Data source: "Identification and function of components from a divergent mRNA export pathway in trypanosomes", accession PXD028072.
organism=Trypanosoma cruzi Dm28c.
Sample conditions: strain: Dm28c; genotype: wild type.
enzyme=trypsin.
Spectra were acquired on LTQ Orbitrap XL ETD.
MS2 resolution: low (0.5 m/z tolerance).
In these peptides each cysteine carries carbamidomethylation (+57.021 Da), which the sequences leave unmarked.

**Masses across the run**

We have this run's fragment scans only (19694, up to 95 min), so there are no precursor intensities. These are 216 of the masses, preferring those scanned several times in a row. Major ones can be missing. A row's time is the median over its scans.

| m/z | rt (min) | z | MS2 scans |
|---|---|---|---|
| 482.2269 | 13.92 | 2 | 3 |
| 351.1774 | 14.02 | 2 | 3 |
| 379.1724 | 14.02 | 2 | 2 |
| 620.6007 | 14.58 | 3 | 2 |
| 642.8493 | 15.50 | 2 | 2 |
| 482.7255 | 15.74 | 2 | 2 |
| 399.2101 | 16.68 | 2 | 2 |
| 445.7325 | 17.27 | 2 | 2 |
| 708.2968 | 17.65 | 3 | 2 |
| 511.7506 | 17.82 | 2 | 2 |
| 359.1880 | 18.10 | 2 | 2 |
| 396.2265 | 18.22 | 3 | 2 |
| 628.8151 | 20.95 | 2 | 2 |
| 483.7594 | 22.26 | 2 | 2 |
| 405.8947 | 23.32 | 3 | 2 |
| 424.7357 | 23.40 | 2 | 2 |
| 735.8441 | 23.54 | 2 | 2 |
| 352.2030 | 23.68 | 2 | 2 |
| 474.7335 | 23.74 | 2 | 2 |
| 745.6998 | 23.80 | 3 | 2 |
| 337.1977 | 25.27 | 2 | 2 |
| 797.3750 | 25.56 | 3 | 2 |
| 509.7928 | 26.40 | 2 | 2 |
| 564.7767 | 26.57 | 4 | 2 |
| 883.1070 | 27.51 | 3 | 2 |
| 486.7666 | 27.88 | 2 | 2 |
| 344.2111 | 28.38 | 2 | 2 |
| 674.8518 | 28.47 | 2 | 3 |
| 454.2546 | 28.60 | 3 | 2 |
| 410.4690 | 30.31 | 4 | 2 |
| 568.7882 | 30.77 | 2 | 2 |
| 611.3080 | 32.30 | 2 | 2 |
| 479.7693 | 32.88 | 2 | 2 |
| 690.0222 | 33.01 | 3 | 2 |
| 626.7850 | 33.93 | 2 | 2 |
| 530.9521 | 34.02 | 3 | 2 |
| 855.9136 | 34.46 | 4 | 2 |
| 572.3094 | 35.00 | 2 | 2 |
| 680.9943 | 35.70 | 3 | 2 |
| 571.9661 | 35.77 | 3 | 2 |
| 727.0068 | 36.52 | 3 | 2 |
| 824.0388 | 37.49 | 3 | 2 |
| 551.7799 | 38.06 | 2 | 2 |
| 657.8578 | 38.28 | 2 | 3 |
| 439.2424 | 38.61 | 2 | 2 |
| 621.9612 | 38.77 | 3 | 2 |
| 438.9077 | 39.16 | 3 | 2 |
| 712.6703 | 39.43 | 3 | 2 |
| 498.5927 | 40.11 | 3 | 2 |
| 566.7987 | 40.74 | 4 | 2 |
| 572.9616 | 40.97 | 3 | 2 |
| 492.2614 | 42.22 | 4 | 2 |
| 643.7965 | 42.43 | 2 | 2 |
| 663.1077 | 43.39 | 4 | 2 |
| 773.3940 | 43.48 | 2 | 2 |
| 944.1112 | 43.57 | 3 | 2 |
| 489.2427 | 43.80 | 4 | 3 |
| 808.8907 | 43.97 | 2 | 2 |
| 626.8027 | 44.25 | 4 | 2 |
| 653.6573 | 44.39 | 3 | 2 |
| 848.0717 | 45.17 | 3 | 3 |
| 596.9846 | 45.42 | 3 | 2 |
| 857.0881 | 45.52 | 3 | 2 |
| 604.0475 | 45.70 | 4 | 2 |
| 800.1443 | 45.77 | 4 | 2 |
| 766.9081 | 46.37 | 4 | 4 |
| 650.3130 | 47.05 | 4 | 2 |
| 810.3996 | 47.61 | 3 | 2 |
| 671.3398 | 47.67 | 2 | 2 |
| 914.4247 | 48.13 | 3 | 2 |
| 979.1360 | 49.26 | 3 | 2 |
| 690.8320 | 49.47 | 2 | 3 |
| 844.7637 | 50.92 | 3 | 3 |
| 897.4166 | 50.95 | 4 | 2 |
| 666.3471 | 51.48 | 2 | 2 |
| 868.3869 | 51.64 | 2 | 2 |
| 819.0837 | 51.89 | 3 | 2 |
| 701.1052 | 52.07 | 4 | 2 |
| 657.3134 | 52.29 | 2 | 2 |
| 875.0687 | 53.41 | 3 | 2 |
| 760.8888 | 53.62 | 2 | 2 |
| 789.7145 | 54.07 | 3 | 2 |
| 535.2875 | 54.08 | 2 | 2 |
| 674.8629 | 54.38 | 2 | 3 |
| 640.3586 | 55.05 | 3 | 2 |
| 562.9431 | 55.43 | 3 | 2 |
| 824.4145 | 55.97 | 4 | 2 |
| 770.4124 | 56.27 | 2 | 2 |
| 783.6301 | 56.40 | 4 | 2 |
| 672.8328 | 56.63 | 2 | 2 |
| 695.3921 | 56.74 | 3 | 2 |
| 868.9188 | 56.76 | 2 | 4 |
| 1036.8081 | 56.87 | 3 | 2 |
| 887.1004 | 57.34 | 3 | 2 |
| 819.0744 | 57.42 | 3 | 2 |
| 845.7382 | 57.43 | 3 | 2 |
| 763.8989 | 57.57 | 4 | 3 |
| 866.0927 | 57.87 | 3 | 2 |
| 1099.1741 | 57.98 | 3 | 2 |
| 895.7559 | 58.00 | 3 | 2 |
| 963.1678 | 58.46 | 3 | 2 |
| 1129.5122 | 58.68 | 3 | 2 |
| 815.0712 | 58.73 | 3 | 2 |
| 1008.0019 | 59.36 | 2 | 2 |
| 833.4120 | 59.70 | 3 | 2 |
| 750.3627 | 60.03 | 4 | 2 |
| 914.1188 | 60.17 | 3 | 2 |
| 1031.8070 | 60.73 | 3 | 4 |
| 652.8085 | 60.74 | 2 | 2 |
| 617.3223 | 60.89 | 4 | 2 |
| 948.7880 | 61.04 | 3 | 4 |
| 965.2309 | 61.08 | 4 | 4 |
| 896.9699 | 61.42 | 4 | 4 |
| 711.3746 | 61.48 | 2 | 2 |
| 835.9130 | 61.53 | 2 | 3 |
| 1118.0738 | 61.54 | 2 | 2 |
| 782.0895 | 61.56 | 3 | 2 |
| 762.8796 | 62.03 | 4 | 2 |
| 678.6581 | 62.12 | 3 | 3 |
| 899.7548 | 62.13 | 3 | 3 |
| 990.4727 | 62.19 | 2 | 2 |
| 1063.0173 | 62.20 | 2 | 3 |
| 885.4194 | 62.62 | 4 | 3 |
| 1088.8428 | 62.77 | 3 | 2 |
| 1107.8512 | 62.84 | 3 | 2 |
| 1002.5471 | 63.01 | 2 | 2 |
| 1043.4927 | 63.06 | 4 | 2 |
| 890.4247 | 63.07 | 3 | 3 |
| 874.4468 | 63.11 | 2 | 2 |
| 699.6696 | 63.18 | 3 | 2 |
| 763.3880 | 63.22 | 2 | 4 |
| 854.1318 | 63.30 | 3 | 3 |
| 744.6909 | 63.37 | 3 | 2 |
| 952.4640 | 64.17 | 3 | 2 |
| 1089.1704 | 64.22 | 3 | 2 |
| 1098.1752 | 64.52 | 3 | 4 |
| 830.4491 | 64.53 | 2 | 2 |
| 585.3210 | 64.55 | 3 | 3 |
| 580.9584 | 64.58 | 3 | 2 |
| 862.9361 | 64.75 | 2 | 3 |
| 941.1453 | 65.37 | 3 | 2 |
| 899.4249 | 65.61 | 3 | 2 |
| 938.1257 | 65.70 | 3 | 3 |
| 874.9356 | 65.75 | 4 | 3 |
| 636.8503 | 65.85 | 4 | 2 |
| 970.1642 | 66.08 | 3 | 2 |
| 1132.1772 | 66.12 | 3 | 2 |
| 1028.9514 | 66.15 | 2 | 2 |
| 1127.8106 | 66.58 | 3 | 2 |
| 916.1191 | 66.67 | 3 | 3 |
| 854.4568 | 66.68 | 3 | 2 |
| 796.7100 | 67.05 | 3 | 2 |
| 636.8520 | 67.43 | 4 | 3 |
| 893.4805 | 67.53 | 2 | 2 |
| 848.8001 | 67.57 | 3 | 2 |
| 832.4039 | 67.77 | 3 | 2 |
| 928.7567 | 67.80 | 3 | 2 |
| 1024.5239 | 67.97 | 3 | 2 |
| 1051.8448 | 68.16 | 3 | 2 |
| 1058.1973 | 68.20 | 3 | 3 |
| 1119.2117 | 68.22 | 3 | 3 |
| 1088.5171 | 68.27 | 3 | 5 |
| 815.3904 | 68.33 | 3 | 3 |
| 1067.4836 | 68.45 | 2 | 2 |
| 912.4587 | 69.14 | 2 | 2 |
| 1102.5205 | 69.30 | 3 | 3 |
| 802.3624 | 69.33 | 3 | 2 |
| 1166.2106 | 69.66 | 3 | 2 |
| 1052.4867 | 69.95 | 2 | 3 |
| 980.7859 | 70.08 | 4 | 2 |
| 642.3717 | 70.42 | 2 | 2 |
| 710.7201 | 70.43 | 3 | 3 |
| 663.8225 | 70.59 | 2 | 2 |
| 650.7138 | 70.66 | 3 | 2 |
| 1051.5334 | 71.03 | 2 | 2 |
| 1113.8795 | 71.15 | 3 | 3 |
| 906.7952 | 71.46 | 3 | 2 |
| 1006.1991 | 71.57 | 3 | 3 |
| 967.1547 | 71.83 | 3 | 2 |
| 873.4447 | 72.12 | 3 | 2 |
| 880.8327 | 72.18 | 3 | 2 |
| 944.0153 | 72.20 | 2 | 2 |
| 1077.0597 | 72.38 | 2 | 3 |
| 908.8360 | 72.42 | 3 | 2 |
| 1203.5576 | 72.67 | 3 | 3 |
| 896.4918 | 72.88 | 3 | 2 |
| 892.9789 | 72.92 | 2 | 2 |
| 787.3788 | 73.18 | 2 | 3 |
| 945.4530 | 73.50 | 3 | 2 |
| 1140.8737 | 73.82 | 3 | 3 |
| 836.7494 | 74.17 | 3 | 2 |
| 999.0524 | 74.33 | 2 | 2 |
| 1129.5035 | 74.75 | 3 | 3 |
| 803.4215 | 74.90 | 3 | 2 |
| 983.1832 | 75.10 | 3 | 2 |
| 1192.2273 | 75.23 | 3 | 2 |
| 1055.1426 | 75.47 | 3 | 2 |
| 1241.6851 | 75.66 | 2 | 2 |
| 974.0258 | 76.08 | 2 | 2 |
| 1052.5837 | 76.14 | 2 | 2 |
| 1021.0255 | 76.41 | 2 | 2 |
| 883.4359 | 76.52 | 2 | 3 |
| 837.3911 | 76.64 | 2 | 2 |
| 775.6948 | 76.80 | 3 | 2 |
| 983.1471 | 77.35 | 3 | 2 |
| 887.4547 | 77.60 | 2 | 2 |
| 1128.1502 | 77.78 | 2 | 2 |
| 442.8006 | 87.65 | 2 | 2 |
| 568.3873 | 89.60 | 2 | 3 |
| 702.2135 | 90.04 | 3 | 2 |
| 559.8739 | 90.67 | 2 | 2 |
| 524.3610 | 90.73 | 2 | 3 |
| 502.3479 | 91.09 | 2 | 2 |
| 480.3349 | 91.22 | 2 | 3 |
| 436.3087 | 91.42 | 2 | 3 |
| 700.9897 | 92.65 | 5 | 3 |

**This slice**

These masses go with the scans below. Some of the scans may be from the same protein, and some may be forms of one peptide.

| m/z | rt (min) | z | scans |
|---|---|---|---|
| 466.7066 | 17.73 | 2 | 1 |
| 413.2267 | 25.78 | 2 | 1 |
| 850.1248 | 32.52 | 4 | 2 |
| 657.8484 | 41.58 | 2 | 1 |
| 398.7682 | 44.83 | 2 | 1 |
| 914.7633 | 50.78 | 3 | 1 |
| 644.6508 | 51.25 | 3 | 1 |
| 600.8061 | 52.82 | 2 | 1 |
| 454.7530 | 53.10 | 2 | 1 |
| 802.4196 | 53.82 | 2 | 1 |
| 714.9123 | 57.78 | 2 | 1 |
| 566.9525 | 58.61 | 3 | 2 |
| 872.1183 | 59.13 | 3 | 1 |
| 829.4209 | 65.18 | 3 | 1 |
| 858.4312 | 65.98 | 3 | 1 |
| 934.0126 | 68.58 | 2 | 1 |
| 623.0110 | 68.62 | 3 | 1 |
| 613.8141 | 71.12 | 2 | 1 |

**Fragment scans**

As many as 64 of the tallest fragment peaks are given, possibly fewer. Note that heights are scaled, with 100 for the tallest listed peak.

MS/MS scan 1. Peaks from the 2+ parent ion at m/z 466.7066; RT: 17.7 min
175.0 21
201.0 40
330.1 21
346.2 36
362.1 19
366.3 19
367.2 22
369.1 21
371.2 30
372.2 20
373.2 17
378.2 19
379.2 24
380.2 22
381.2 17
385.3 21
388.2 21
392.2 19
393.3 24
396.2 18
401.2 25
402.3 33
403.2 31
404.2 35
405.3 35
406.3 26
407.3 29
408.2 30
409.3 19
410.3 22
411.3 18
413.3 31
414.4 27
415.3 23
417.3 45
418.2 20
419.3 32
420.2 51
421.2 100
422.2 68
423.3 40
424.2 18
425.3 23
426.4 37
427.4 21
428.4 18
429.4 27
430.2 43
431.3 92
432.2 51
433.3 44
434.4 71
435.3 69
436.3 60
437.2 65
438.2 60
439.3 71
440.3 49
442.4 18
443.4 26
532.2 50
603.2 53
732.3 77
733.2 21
Sequence: AEEADAGNR (95%)
Source protein: a variant or close relative of Nodulin-like domain-containing protein (C4B63_193g16, A0A2V2UKY7)
Identified fragments: y1 = 175.0 | b2 = 201.0 | b3 = 330.1 | y3 = 346.2 | b4 = 401.2 | y4 = 417.3 | y8++ = 431.3 | y5 = 532.2 | y6 = 603.2 | y7 = 732.3 | y7 13C = 733.2

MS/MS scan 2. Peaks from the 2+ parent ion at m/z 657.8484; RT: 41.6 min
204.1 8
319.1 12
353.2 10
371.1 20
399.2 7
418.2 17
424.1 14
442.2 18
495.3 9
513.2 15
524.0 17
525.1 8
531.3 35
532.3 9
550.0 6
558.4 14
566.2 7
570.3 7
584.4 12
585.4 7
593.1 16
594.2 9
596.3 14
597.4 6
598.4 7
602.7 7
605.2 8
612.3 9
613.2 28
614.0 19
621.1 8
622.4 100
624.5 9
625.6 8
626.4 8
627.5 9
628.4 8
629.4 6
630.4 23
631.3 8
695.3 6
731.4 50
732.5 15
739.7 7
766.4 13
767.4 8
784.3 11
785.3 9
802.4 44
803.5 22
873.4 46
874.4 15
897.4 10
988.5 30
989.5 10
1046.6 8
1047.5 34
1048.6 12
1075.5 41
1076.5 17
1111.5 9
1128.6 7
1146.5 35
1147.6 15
Sequence: APASDAATVIVDGK (99%)
Source protein: Mercaptopyruvate sulfurtransferase (TCDM_01945, V5BNL9)
Identified fragments: y2 = 204.1 | y3 = 319.1 | y4 = 418.2 | b5-H2O = 424.1 | b5 = 442.2 | b6 = 513.2 | y5 = 531.3 | y5 13C = 532.3 | b7-H2O = 566.2 | b7 = 584.4 | y6-H2O = 612.3 | y6-NH3 or y13-H2O++ = 613.2 | y13++ = 622.4 | y6 = 630.4 | y6 13C = 631.3 | y7 = 731.4 | y7 13C = 732.5 | b9-H2O = 766.4 | b9 = 784.3 | y8 = 802.4 | y8 13C = 803.5 | y9 = 873.4 | y9 13C = 874.4 | b10 = 897.4 | y10 = 988.5 | y10 13C = 989.5 | y11 = 1075.5 | y11 13C = 1076.5 | b12 = 1111.5 | y12-H2O = 1128.6 | y12 = 1146.5 | y12 13C = 1147.6

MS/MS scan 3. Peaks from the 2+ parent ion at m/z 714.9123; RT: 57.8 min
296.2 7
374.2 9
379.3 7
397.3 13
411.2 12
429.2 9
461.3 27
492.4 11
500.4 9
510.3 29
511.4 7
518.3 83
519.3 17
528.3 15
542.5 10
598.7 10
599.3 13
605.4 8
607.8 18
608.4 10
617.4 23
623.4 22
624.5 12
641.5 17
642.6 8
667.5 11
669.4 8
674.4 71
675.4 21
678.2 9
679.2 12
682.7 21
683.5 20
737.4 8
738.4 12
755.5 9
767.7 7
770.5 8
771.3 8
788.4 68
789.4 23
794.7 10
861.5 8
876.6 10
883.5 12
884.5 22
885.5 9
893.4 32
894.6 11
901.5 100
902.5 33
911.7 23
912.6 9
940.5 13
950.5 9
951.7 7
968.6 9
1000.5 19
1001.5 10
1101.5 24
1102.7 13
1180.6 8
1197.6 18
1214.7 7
Sequence: TLLTVLNGVGSAAGR (99%)
Source protein: Nodulin-like domain-containing protein (C4B63_193g16, A0A2V2UKY7)
Identified fragments: y4 = 374.2 | b4-H2O = 411.2 | b4 = 429.2 | y5 = 461.3 | a5 = 500.4 | b5-H2O = 510.3 | b5-H2O 13C = 511.4 | y6 = 518.3 | y6 13C = 519.3 | b5 = 528.3 | y7 = 617.4 | b6-H2O = 623.4 | b6-H2O 13C = 624.5 | b6 = 641.5 | b6 13C = 642.6 | y8 = 674.4 | y8 13C = 675.4 | b7-H2O = 737.4 | b7-NH3 = 738.4 | b7 = 755.5 | y9-NH3 = 771.3 | y9 = 788.4 | y9 13C = 789.4 | a9 or y10-H2O = 883.5 | y10-NH3 = 884.5 | y10-NH3 13C = 885.5 | y10 = 901.5 | y10 13C = 902.5 | b9 = 911.7 | b9 13C = 912.6 | a10 = 940.5 | b10-H2O = 950.5 | b10 = 968.6 | y11 = 1000.5 | y11 13C = 1001.5 | y12 = 1101.5 | y12 13C = 1102.7 | b13-NH3 = 1180.6 | b13 or y13-NH3 = 1197.6 | y13 = 1214.7

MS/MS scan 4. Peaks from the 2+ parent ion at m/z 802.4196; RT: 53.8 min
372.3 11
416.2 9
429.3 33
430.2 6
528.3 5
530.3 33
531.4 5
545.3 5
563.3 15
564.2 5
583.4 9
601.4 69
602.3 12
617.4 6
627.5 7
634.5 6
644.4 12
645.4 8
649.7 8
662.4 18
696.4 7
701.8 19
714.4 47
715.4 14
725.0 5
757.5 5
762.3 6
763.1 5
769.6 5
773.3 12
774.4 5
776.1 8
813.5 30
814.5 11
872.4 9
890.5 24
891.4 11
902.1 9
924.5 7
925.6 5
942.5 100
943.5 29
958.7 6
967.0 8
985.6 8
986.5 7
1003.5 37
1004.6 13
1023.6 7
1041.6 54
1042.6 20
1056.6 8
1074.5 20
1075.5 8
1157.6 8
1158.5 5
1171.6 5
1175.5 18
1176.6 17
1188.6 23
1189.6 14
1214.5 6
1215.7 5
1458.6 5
Sequence: TGEQFVEVLATGPQK (99%)
Source protein: Nodulin-like domain-containing protein (C4B63_193g16, A0A2V2UKY7)
Identified fragments: y3 = 372.3 | b4 = 416.2 | y4 = 429.3 | y4 13C = 430.2 | y5 = 530.3 | y5 13C = 531.4 | b5-H2O = 545.3 | b5 = 563.3 | b5 13C = 564.2 | y6-H2O = 583.4 | y6 = 601.4 | y6 13C = 602.3 | b6-H2O = 644.4 | b6 = 662.4 | y7-H2O = 696.4 | y7 = 714.4 | y7 13C = 715.4 | b7-H2O = 773.3 | y8 = 813.5 | y8 13C = 814.5 | b8-H2O = 872.4 | b8 = 890.5 | b8 13C = 891.4 | y9-H2O = 924.5 | y9 = 942.5 | y9 13C = 943.5 | b9-H2O = 985.6 | b9 = 1003.5 | b9 13C = 1004.6 | y10-H2O = 1023.6 | y10 = 1041.6 | y10 13C = 1042.6 | b10-H2O = 1056.6 | b10 = 1074.5 | b10 13C = 1075.5 | b11-H2O = 1157.6 | y11-NH3 = 1171.6 | b11 = 1175.5 | y11 = 1188.6 | y11 13C = 1189.6 | b12-H2O = 1214.5

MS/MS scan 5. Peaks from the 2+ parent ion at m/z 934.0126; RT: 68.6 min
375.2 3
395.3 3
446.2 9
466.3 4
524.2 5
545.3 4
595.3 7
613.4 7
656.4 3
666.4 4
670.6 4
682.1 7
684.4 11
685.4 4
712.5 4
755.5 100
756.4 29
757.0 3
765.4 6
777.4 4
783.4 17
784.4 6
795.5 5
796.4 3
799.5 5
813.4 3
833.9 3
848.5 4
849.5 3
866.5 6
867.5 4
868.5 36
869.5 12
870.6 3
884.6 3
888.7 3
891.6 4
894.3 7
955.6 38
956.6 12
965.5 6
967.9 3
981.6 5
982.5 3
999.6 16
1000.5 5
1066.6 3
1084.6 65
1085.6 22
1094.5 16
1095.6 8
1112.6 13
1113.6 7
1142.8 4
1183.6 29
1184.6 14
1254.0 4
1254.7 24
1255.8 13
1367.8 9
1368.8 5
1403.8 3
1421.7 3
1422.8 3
Sequence: AEEGLLAVESLPLVAAER (99%)
Source protein: Nodulin-like domain-containing protein (C4B63_193g16, A0A2V2UKY7)
Identified fragments: y3 = 375.2 | y4 = 446.2 | y5 = 545.3 | b6-H2O = 595.3 | b6 = 613.4 | a7 = 656.4 | b7-H2O = 666.4 | b7 = 684.4 | b7 13C = 685.4 | y7 = 755.5 | y7 13C = 756.4 | b8-H2O = 765.4 | b8 = 783.4 | b8 13C = 784.4 | y8 = 868.5 | y8 13C = 869.5 | y9 = 955.6 | y9 13C = 956.6 | b10-H2O = 981.6 | b10-H2O 13C = 982.5 | b10 = 999.6 | b10 13C = 1000.5 | y10-H2O = 1066.6 | y10 = 1084.6 | y10 13C = 1085.6 | b11-H2O = 1094.5 | b11-H2O 13C = 1095.6 | b11 = 1112.6 | b11 13C = 1113.6 | y11 = 1183.6 | y11 13C = 1184.6 | y12 = 1254.7 | y12 13C = 1255.8 | y13 = 1367.8 | y13 13C = 1368.8 | b14-H2O = 1403.8 | b14 = 1421.7 | b14 13C = 1422.8

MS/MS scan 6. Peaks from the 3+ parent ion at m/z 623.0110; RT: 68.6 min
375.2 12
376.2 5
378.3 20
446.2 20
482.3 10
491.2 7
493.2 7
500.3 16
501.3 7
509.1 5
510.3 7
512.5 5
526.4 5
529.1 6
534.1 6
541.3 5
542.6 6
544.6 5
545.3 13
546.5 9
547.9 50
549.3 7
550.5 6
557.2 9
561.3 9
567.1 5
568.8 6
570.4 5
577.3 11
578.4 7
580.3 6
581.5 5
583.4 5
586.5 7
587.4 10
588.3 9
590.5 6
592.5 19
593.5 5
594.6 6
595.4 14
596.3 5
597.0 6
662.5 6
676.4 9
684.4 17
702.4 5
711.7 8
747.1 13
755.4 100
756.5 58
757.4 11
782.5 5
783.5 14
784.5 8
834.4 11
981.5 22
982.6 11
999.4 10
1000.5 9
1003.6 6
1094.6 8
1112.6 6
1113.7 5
Same neutral mass as scan 5, at another charge and at about the same time. Recurring here: that scan's b8, b10, b11, y3, y4, y5 and y7.
Sequence: AEEGLLAVESLPLVAAER (99%)
Source protein: Nodulin-like domain-containing protein (C4B63_193g16, A0A2V2UKY7)
Identified fragments: y3 = 375.2 | y7++ = 378.3 | y4 = 446.2 | b5-H2O = 482.3 | b5 or b10++ = 500.3 | y5 = 545.3 | b11-H2O++ = 547.9 | b11++ = 557.2 | y11++ = 592.5 | b7 or y13++ = 684.4 | b14-H2O++ = 702.4 | b14++ = 711.7 | b15++ = 747.1 | y7 = 755.4 | y7 13C = 756.5 | b16++ = 782.5 | b8 = 783.5 | b8 13C = 784.5 | y16++ = 834.4 | b10-H2O = 981.5 | b10-H2O 13C = 982.6 | b10 = 999.4 | b11-H2O = 1094.6 | b11 = 1112.6

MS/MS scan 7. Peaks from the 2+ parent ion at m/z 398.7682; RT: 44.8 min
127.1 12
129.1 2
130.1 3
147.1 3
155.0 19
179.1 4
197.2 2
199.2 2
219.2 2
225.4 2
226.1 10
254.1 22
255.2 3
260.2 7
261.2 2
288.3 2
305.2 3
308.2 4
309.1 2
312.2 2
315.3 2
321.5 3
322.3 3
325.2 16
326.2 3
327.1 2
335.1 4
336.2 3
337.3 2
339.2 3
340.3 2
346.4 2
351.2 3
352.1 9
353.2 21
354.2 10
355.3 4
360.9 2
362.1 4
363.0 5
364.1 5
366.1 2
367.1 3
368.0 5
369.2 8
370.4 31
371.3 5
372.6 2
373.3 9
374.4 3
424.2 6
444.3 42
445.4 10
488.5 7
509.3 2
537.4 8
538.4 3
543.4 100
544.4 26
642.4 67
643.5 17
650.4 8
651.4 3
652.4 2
Sequence: GPVVAILK (95%)
Source protein: Nodulin-like domain-containing protein (C4B63_193g16, A0A2V2UKY7)
Identified fragments: a2 = 127.1 | y1-H2O = 129.1 | y1-NH3 = 130.1 | y1 = 147.1 | b2 = 155.0 | a3 = 226.1 | b3 = 254.1 | y2 = 260.2 | a4 = 325.2 | b4 = 353.2 | y7++ = 370.4 | y3 = 373.3 | y3 13C = 374.4 | b5 = 424.2 | y4 = 444.3 | y4 13C = 445.4 | b6 = 537.4 | b6 13C = 538.4 | y5 = 543.4 | y5 13C = 544.4 | y6 = 642.4 | y6 13C = 643.5 | b7 = 650.4 | b7 13C = 651.4

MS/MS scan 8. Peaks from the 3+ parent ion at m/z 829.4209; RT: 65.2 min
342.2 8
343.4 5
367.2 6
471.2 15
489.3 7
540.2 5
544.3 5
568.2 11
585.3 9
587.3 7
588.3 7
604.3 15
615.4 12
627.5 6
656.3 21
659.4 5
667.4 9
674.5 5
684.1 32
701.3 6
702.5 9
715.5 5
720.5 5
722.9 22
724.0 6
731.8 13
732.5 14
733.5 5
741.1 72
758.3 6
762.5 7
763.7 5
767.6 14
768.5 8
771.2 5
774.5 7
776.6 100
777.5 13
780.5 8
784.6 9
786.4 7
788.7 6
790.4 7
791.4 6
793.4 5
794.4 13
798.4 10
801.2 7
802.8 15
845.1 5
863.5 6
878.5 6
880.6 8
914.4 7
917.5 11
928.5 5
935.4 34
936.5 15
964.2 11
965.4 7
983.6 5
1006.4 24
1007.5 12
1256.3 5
Sequence: VETDVDYIAPQYQTTFLQNLK (90%)
Source protein: Nodulin-like domain-containing protein (C4B63_193g16, A0A2V2UKY7)
Identified fragments: b5 = 544.3 | y5 = 615.4 | b6 = 659.4 | y12++ = 741.1 | y6 = 762.5 | y13-H2O++ = 767.6 | y13++ = 776.6 | y7 = 863.5 | y15++ = 914.4 | b8-H2O = 917.5 | b8 = 935.4 | y8 = 964.2 | y8 13C = 965.4 | b9 = 1006.4 | b9 13C = 1007.5

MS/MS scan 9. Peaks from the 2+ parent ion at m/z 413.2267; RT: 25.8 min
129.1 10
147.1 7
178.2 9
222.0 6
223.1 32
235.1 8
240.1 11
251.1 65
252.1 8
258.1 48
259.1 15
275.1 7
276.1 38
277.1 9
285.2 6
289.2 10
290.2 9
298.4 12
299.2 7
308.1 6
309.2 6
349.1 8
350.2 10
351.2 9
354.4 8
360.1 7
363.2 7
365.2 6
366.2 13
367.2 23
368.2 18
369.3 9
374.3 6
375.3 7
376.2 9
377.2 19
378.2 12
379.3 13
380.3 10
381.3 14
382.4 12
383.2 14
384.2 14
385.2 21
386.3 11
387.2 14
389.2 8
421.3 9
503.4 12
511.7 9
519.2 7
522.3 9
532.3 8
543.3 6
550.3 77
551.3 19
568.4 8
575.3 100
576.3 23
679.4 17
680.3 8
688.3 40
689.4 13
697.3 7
Sequence: HLGIEEK (85%)
Source protein: Nodulin-like domain-containing protein (C4B63_193g16, A0A2V2UKY7)
Identified fragments: y1-H2O = 129.1 | y1 = 147.1 | a2 = 223.1 | b2 = 251.1 | y2-H2O = 258.1 | y2 = 276.1 | b3 = 308.1 | y3-H2O = 387.2 | b4 = 421.3 | a5 = 522.3 | b5-H2O = 532.3 | b5 = 550.3 | b5 13C = 551.3 | y5 = 575.3 | y5 13C = 576.3 | b6 = 679.4 | b6 13C = 680.3 | y6 = 688.3 | y6 13C = 689.4

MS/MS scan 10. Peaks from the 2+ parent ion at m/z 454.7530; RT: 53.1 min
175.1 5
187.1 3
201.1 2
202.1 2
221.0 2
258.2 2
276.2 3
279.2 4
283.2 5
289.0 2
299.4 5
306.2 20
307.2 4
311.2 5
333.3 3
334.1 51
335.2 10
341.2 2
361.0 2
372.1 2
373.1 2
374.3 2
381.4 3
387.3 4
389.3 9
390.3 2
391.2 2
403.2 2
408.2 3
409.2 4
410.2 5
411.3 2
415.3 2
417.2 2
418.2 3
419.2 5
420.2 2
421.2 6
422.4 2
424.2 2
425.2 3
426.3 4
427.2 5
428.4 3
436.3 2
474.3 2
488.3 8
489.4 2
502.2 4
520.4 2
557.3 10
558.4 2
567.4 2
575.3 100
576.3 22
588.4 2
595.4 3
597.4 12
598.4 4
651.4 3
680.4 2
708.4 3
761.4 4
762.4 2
Sequence: FWSVLTR (99%)
Source protein: UDP-GlcNAc:polypeptide N-acetylglucosaminyltransferase (TCDM_05104, V5AZB4)
Identified fragments: y1 = 175.1 | y2 = 276.2 | a2 = 306.2 | b2 = 334.1 | y3 = 389.3 | y3 13C = 390.3 | b3 = 421.2 | y4 = 488.3 | y4 13C = 489.4 | b4-H2O = 502.2 | y5-H2O = 557.3 | y5 = 575.3 | y5 13C = 576.3 | y6 = 761.4 | y6 13C = 762.4

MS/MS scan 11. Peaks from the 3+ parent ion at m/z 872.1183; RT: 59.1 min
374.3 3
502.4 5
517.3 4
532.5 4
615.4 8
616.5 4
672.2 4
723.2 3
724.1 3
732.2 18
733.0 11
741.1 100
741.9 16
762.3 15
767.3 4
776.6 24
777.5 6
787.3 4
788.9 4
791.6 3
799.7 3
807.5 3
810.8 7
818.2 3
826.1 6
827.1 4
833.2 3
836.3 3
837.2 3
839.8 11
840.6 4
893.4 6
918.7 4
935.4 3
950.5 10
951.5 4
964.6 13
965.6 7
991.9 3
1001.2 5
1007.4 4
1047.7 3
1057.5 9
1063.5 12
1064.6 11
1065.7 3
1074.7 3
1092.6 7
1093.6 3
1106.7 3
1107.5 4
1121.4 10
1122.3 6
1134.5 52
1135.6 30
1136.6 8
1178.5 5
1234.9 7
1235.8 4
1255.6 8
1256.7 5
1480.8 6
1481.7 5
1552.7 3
Relative to scan 8, the neutral mass is about 128.09 Da heavier. Recurring here: that scan's y5, y8, y12++ and y13++. Moved by the same mass: that scan's b5 to 672.2 (b6 here), b6 to 787.3 (b7 here), b8 to 1063.5 (b9 here), b9 to 1134.5 (b10 here).
Sequence: KVETDVDYIAPQYQTTFLQNLK (99%)
Source protein: Nodulin-like domain-containing protein (C4B63_193g16, A0A2V2UKY7)
Identified fragments: y3 = 374.3 | y4 = 502.4 | y5 = 615.4 | b6 = 672.2 | y12-H2O++ or y12-NH3++ = 732.2 | y12++ = 741.1 | y6 or b13++ = 762.3 | y13++ = 776.6 | b7 = 787.3 | b14++ = 826.1 | b8 = 950.5 | b8 13C = 951.5 | y8 = 964.6 | y8 13C = 965.6 | b9 = 1063.5 | b9 13C = 1064.6 | y9 = 1092.6 | y9 13C = 1093.6 | b19++ = 1121.4 | b10 = 1134.5 | b10 13C = 1135.6 | y10 = 1255.6 | y10 13C = 1256.7 | y12 = 1480.8 | y12 13C = 1481.7

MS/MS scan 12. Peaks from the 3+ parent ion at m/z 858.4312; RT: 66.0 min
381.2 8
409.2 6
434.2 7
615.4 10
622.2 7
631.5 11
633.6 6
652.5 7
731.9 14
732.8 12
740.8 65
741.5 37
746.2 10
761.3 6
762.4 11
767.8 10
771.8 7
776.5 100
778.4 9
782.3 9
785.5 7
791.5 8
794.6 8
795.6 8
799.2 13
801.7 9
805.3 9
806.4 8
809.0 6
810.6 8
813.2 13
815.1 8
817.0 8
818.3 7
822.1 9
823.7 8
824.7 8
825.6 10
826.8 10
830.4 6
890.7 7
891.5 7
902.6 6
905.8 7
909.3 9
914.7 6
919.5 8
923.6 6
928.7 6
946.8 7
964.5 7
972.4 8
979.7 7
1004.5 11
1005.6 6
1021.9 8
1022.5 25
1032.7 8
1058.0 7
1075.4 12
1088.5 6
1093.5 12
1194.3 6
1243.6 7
Compared with scan 8, the neutral mass is about 87.03 Da heavier. The peaks in common include that scan's y5, y6, y8, y12++, y13++ and y15++. Shifted by that mass: scan 8's b5 to 631.5 (b6 here), b8 to 1022.5 (b9 here), b9 to 1093.5 (b10 here).
Sequence: SVETDVDYIAPQYQTTFLQNLK (99%)
Source protein: a variant or close relative of Nodulin-like domain-containing protein (C4B63_193g16, A0A2V2UKY7)
Identified fragments: y5 = 615.4 | b6 = 631.5 | y12-H2O++ = 731.9 | y12++ = 740.8 | y6 = 762.4 | y13++ = 776.5 | b14++ = 805.3 | b8-H2O = 891.5 | b8 = 909.3 | y15++ = 914.7 | y8 = 964.5 | b9-H2O = 1004.5 | b9-H2O 13C = 1005.6 | y17++ = 1021.9 | b9 = 1022.5 | b10-H2O = 1075.4 | b10 = 1093.5 | y20++ = 1194.3 | y21++ = 1243.6

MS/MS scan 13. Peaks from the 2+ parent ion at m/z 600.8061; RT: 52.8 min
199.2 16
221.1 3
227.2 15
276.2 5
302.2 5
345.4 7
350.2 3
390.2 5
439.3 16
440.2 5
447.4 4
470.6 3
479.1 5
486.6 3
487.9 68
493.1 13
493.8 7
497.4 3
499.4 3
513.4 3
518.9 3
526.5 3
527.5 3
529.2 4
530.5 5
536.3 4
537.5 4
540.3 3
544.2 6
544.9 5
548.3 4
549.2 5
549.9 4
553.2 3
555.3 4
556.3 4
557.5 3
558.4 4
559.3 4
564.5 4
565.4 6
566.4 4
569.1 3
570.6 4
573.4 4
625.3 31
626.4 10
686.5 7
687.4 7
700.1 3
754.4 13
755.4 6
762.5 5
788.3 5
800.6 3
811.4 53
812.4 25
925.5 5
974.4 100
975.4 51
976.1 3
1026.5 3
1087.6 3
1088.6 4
Sequence: LLYGEWYTR (99%)
Source protein: Nodulin-like domain-containing protein (C4B63_193g16, A0A2V2UKY7)
Identified fragments: a2 = 199.2 | b2 = 227.2 | y2 = 276.2 | b3 = 390.2 | y3 = 439.3 | y3 13C = 440.2 | b4 = 447.4 | y7++ = 487.9 | y8++ = 544.2 | a5 = 548.3 | y4 = 625.3 | y4 13C = 626.4 | y5 = 754.4 | y5 13C = 755.4 | b6 = 762.5 | y6 = 811.4 | y6 13C = 812.4 | b7 = 925.5 | y7 = 974.4 | y7 13C = 975.4 | b8 = 1026.5 | y8 = 1087.6

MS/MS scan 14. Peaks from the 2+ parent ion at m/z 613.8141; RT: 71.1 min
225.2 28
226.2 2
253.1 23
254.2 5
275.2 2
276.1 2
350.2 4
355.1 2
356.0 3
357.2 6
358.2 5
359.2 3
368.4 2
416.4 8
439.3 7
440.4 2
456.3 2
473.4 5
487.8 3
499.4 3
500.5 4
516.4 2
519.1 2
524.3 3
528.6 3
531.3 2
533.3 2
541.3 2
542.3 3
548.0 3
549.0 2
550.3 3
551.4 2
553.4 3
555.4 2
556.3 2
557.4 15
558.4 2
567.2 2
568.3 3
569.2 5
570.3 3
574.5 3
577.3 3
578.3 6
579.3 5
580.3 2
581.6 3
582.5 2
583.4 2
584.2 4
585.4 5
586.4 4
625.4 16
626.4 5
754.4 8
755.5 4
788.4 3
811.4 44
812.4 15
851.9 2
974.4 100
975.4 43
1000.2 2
Relative to scan 13, the neutral mass is about 26.02 Da heavier. The peaks in common include that scan's y3, y4, y5, y6, y7 and y7++. Moved by the same mass: that scan's b2 to 253.1, b3 to 416.4, b4 to 473.4, b6 to 788.4.
Sequence: [+26.0157]-LLYGEWYTR (65%)
Source protein: Nodulin-like domain-containing protein (C4B63_193g16, A0A2V2UKY7), if the peptide is right
Identified fragments: a2 = 225.2 | b2 = 253.1 | b3 = 416.4 | y3 = 439.3 | y3 13C = 440.4 | b4 = 473.4 | y7++ = 487.8 | y4 = 625.4 | y4 13C = 626.4 | y5 = 754.4 | y5 13C = 755.5 | b6 = 788.4 | y6 = 811.4 | y6 13C = 812.4 | y7 = 974.4 | y7 13C = 975.4

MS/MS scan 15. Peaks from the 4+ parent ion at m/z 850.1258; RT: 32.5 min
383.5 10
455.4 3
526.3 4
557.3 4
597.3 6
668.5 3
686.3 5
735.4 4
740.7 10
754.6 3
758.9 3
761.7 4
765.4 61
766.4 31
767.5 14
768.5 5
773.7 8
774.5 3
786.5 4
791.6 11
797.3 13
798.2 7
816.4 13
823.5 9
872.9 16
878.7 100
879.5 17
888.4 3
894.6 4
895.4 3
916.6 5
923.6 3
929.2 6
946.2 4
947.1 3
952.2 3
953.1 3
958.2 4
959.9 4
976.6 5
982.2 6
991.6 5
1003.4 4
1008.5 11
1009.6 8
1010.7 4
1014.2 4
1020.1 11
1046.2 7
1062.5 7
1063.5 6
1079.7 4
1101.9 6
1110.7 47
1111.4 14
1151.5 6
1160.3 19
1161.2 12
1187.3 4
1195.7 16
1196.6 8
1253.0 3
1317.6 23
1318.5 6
Sequence: ETQREEDDCGGTERPSAGDEVANEPAAAGGPPK (99%)
Source protein: Nodulin-like domain-containing protein (C4B63_193g16, A0A2V2UKY7)
Identified fragments: y9++ = 383.5 | y5 = 455.4 | y6 = 526.3 | y7 = 597.3 | y16++ or b20+++ = 740.7 | y9 = 765.4 | y9 13C = 766.4 | b22+++ = 797.3 | b14-H2O++ = 823.5 | b24+++ = 878.7 | b7 = 888.4 | y10 = 894.6 | y20++ = 946.2 | b17++ = 959.9 | b8 = 1003.4 | y11 = 1008.5 | y11 13C = 1009.6 | b30+++ = 1020.1 | y12-NH3 = 1062.5 | y12-NH3 13C = 1063.5 | y12 = 1079.7 | b20++ = 1110.7 | b21++ = 1160.3 | b22++ = 1195.7

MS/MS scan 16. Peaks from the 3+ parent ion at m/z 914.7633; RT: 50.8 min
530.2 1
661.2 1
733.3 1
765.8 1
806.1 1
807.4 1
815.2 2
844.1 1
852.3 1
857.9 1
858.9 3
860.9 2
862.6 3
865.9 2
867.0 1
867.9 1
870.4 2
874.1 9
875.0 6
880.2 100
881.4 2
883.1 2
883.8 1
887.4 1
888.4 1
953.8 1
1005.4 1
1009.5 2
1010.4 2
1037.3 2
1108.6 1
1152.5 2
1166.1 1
Sequence: no reliable match

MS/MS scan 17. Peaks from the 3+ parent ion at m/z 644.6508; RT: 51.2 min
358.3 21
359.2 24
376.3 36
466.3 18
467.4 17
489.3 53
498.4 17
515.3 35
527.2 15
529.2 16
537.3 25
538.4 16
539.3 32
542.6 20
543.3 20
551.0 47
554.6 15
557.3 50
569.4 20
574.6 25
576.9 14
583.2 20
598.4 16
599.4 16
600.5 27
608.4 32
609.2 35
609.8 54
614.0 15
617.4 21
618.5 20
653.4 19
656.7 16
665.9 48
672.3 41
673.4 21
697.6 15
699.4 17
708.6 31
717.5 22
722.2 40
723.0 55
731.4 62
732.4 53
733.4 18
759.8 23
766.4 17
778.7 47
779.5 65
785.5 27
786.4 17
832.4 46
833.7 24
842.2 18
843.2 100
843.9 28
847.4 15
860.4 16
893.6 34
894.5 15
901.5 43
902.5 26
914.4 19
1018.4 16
Sequence: RGPTMELEDADDILQTK (99%)
Source protein: UDP-GlcNAc:polypeptide N-acetylglucosaminyltransferase (TCDM_05104, V5AZB4)
Identified fragments: y3-H2O = 358.3 | y3-NH3 or y6++ = 359.2 | y3 = 376.3 | y4 = 489.3 | b9++ = 515.3 | b5 = 543.3 | b10++ = 551.0 | y10++ = 574.6 | b11++ = 608.4 | b12++ = 665.9 | b6 = 672.3 | b6 13C = 673.4 | y6-H2O = 699.4 | y6 = 717.5 | b13++ = 722.2 | b7 = 785.5 | b7 13C = 786.4 | y7 = 832.4 | b15++ = 843.2 | b16++ = 893.6 | b8 = 914.4

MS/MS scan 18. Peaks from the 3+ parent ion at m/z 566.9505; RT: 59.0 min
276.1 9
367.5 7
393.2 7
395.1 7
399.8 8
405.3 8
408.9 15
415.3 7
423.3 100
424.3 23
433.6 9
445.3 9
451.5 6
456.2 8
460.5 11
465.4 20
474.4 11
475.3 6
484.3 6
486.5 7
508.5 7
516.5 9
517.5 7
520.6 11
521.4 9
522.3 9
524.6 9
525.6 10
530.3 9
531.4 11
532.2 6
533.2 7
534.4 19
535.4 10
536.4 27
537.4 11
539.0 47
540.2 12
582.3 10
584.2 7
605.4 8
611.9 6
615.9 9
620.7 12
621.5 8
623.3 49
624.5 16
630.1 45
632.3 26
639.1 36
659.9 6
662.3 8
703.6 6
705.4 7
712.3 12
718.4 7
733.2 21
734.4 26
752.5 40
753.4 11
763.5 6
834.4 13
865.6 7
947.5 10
Sequence: DKECVTTLESLFTR (99%)
Source protein: UDP-GlcNAc:polypeptide N-acetylglucosaminyltransferase (TCDM_05104, V5AZB4)
Identified fragments: y2 = 276.1 | y3 = 423.3 | y3 13C = 424.3 | y7++ = 433.6 | b8-H2O++ = 465.4 | b8++ = 474.4 | b4 = 533.2 | y9++ = 534.4 | y4 = 536.4 | y4 13C = 537.4 | b9++ = 539.0 | b10++ = 582.3 | y5-H2O = 605.4 | y5 = 623.3 | y5 13C = 624.5 | b11-H2O++ = 630.1 | b5 = 632.3 | b11++ = 639.1 | b12++ = 712.3 | y6-H2O = 734.4 | y6 = 752.5 | y6 13C = 753.4 | b7 = 834.4 | y7 = 865.6 | b8 = 947.5

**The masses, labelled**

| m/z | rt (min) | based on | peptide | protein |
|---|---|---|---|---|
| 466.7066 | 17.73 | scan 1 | AEEADAGNR | a variant or close relative of Nodulin-like domain-containing protein (A0A2V2UKY7) |
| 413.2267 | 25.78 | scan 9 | HLGIEEK | Nodulin-like domain-containing protein (A0A2V2UKY7) |
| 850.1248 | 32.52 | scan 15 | ETQREEDDCGGTERPSAGDEVANEPAAAGGPPK | Nodulin-like domain-containing protein (A0A2V2UKY7) |
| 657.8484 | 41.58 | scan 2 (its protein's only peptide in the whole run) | APASDAATVIVDGK | Mercaptopyruvate sulfurtransferase (V5BNL9) (rests on one peptide) |
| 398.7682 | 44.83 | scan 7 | GPVVAILK | Nodulin-like domain-containing protein (A0A2V2UKY7) |
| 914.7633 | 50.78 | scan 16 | no label | - |
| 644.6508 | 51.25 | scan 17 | RGPTMELEDADDILQTK | UDP-GlcNAc:polypeptide N-acetylglucosaminyltransferase (V5AZB4) |
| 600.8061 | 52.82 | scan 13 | LLYGEWYTR | Nodulin-like domain-containing protein (A0A2V2UKY7) |
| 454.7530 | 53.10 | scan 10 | FWSVLTR | UDP-GlcNAc:polypeptide N-acetylglucosaminyltransferase (V5AZB4) |
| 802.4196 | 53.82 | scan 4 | TGEQFVEVLATGPQK | Nodulin-like domain-containing protein (A0A2V2UKY7) |
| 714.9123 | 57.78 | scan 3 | TLLTVLNGVGSAAGR | Nodulin-like domain-containing protein (A0A2V2UKY7) |
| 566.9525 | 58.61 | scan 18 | DKECVTTLESLFTR | UDP-GlcNAc:polypeptide N-acetylglucosaminyltransferase (V5AZB4) |
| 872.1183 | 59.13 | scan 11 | KVETDVDYIAPQYQTTFLQNLK | Nodulin-like domain-containing protein (A0A2V2UKY7) |
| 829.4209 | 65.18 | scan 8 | VETDVDYIAPQYQTTFLQNLK | Nodulin-like domain-containing protein (A0A2V2UKY7) |
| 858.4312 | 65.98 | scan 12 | SVETDVDYIAPQYQTTFLQNLK | a variant or close relative of Nodulin-like domain-containing protein (A0A2V2UKY7) |
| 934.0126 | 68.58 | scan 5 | AEEGLLAVESLPLVAAER | Nodulin-like domain-containing protein (A0A2V2UKY7) |
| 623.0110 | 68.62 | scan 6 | AEEGLLAVESLPLVAAER | Nodulin-like domain-containing protein (A0A2V2UKY7) |
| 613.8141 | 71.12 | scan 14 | [+26.0157]-LLYGEWYTR (uncertain) | Nodulin-like domain-containing protein (A0A2V2UKY7), if the peptide is right |

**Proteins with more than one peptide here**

- Scans 1, 3, 4, 5, 6, 7, 8, 9, 11, 12, 13 and 15: 11 peptides of Nodulin-like domain-containing protein (C4B63_193g16, A0A2V2UKY7) or of its close relatives. Scan 14 may belong here too.
- Scans 10, 17 and 18: 3 peptides of UDP-GlcNAc:polypeptide N-acetylglucosaminyltransferase (TCDM_05104, V5AZB4). These scans cover residues 44-60, 89-102 and 378-384 of its 481 residues.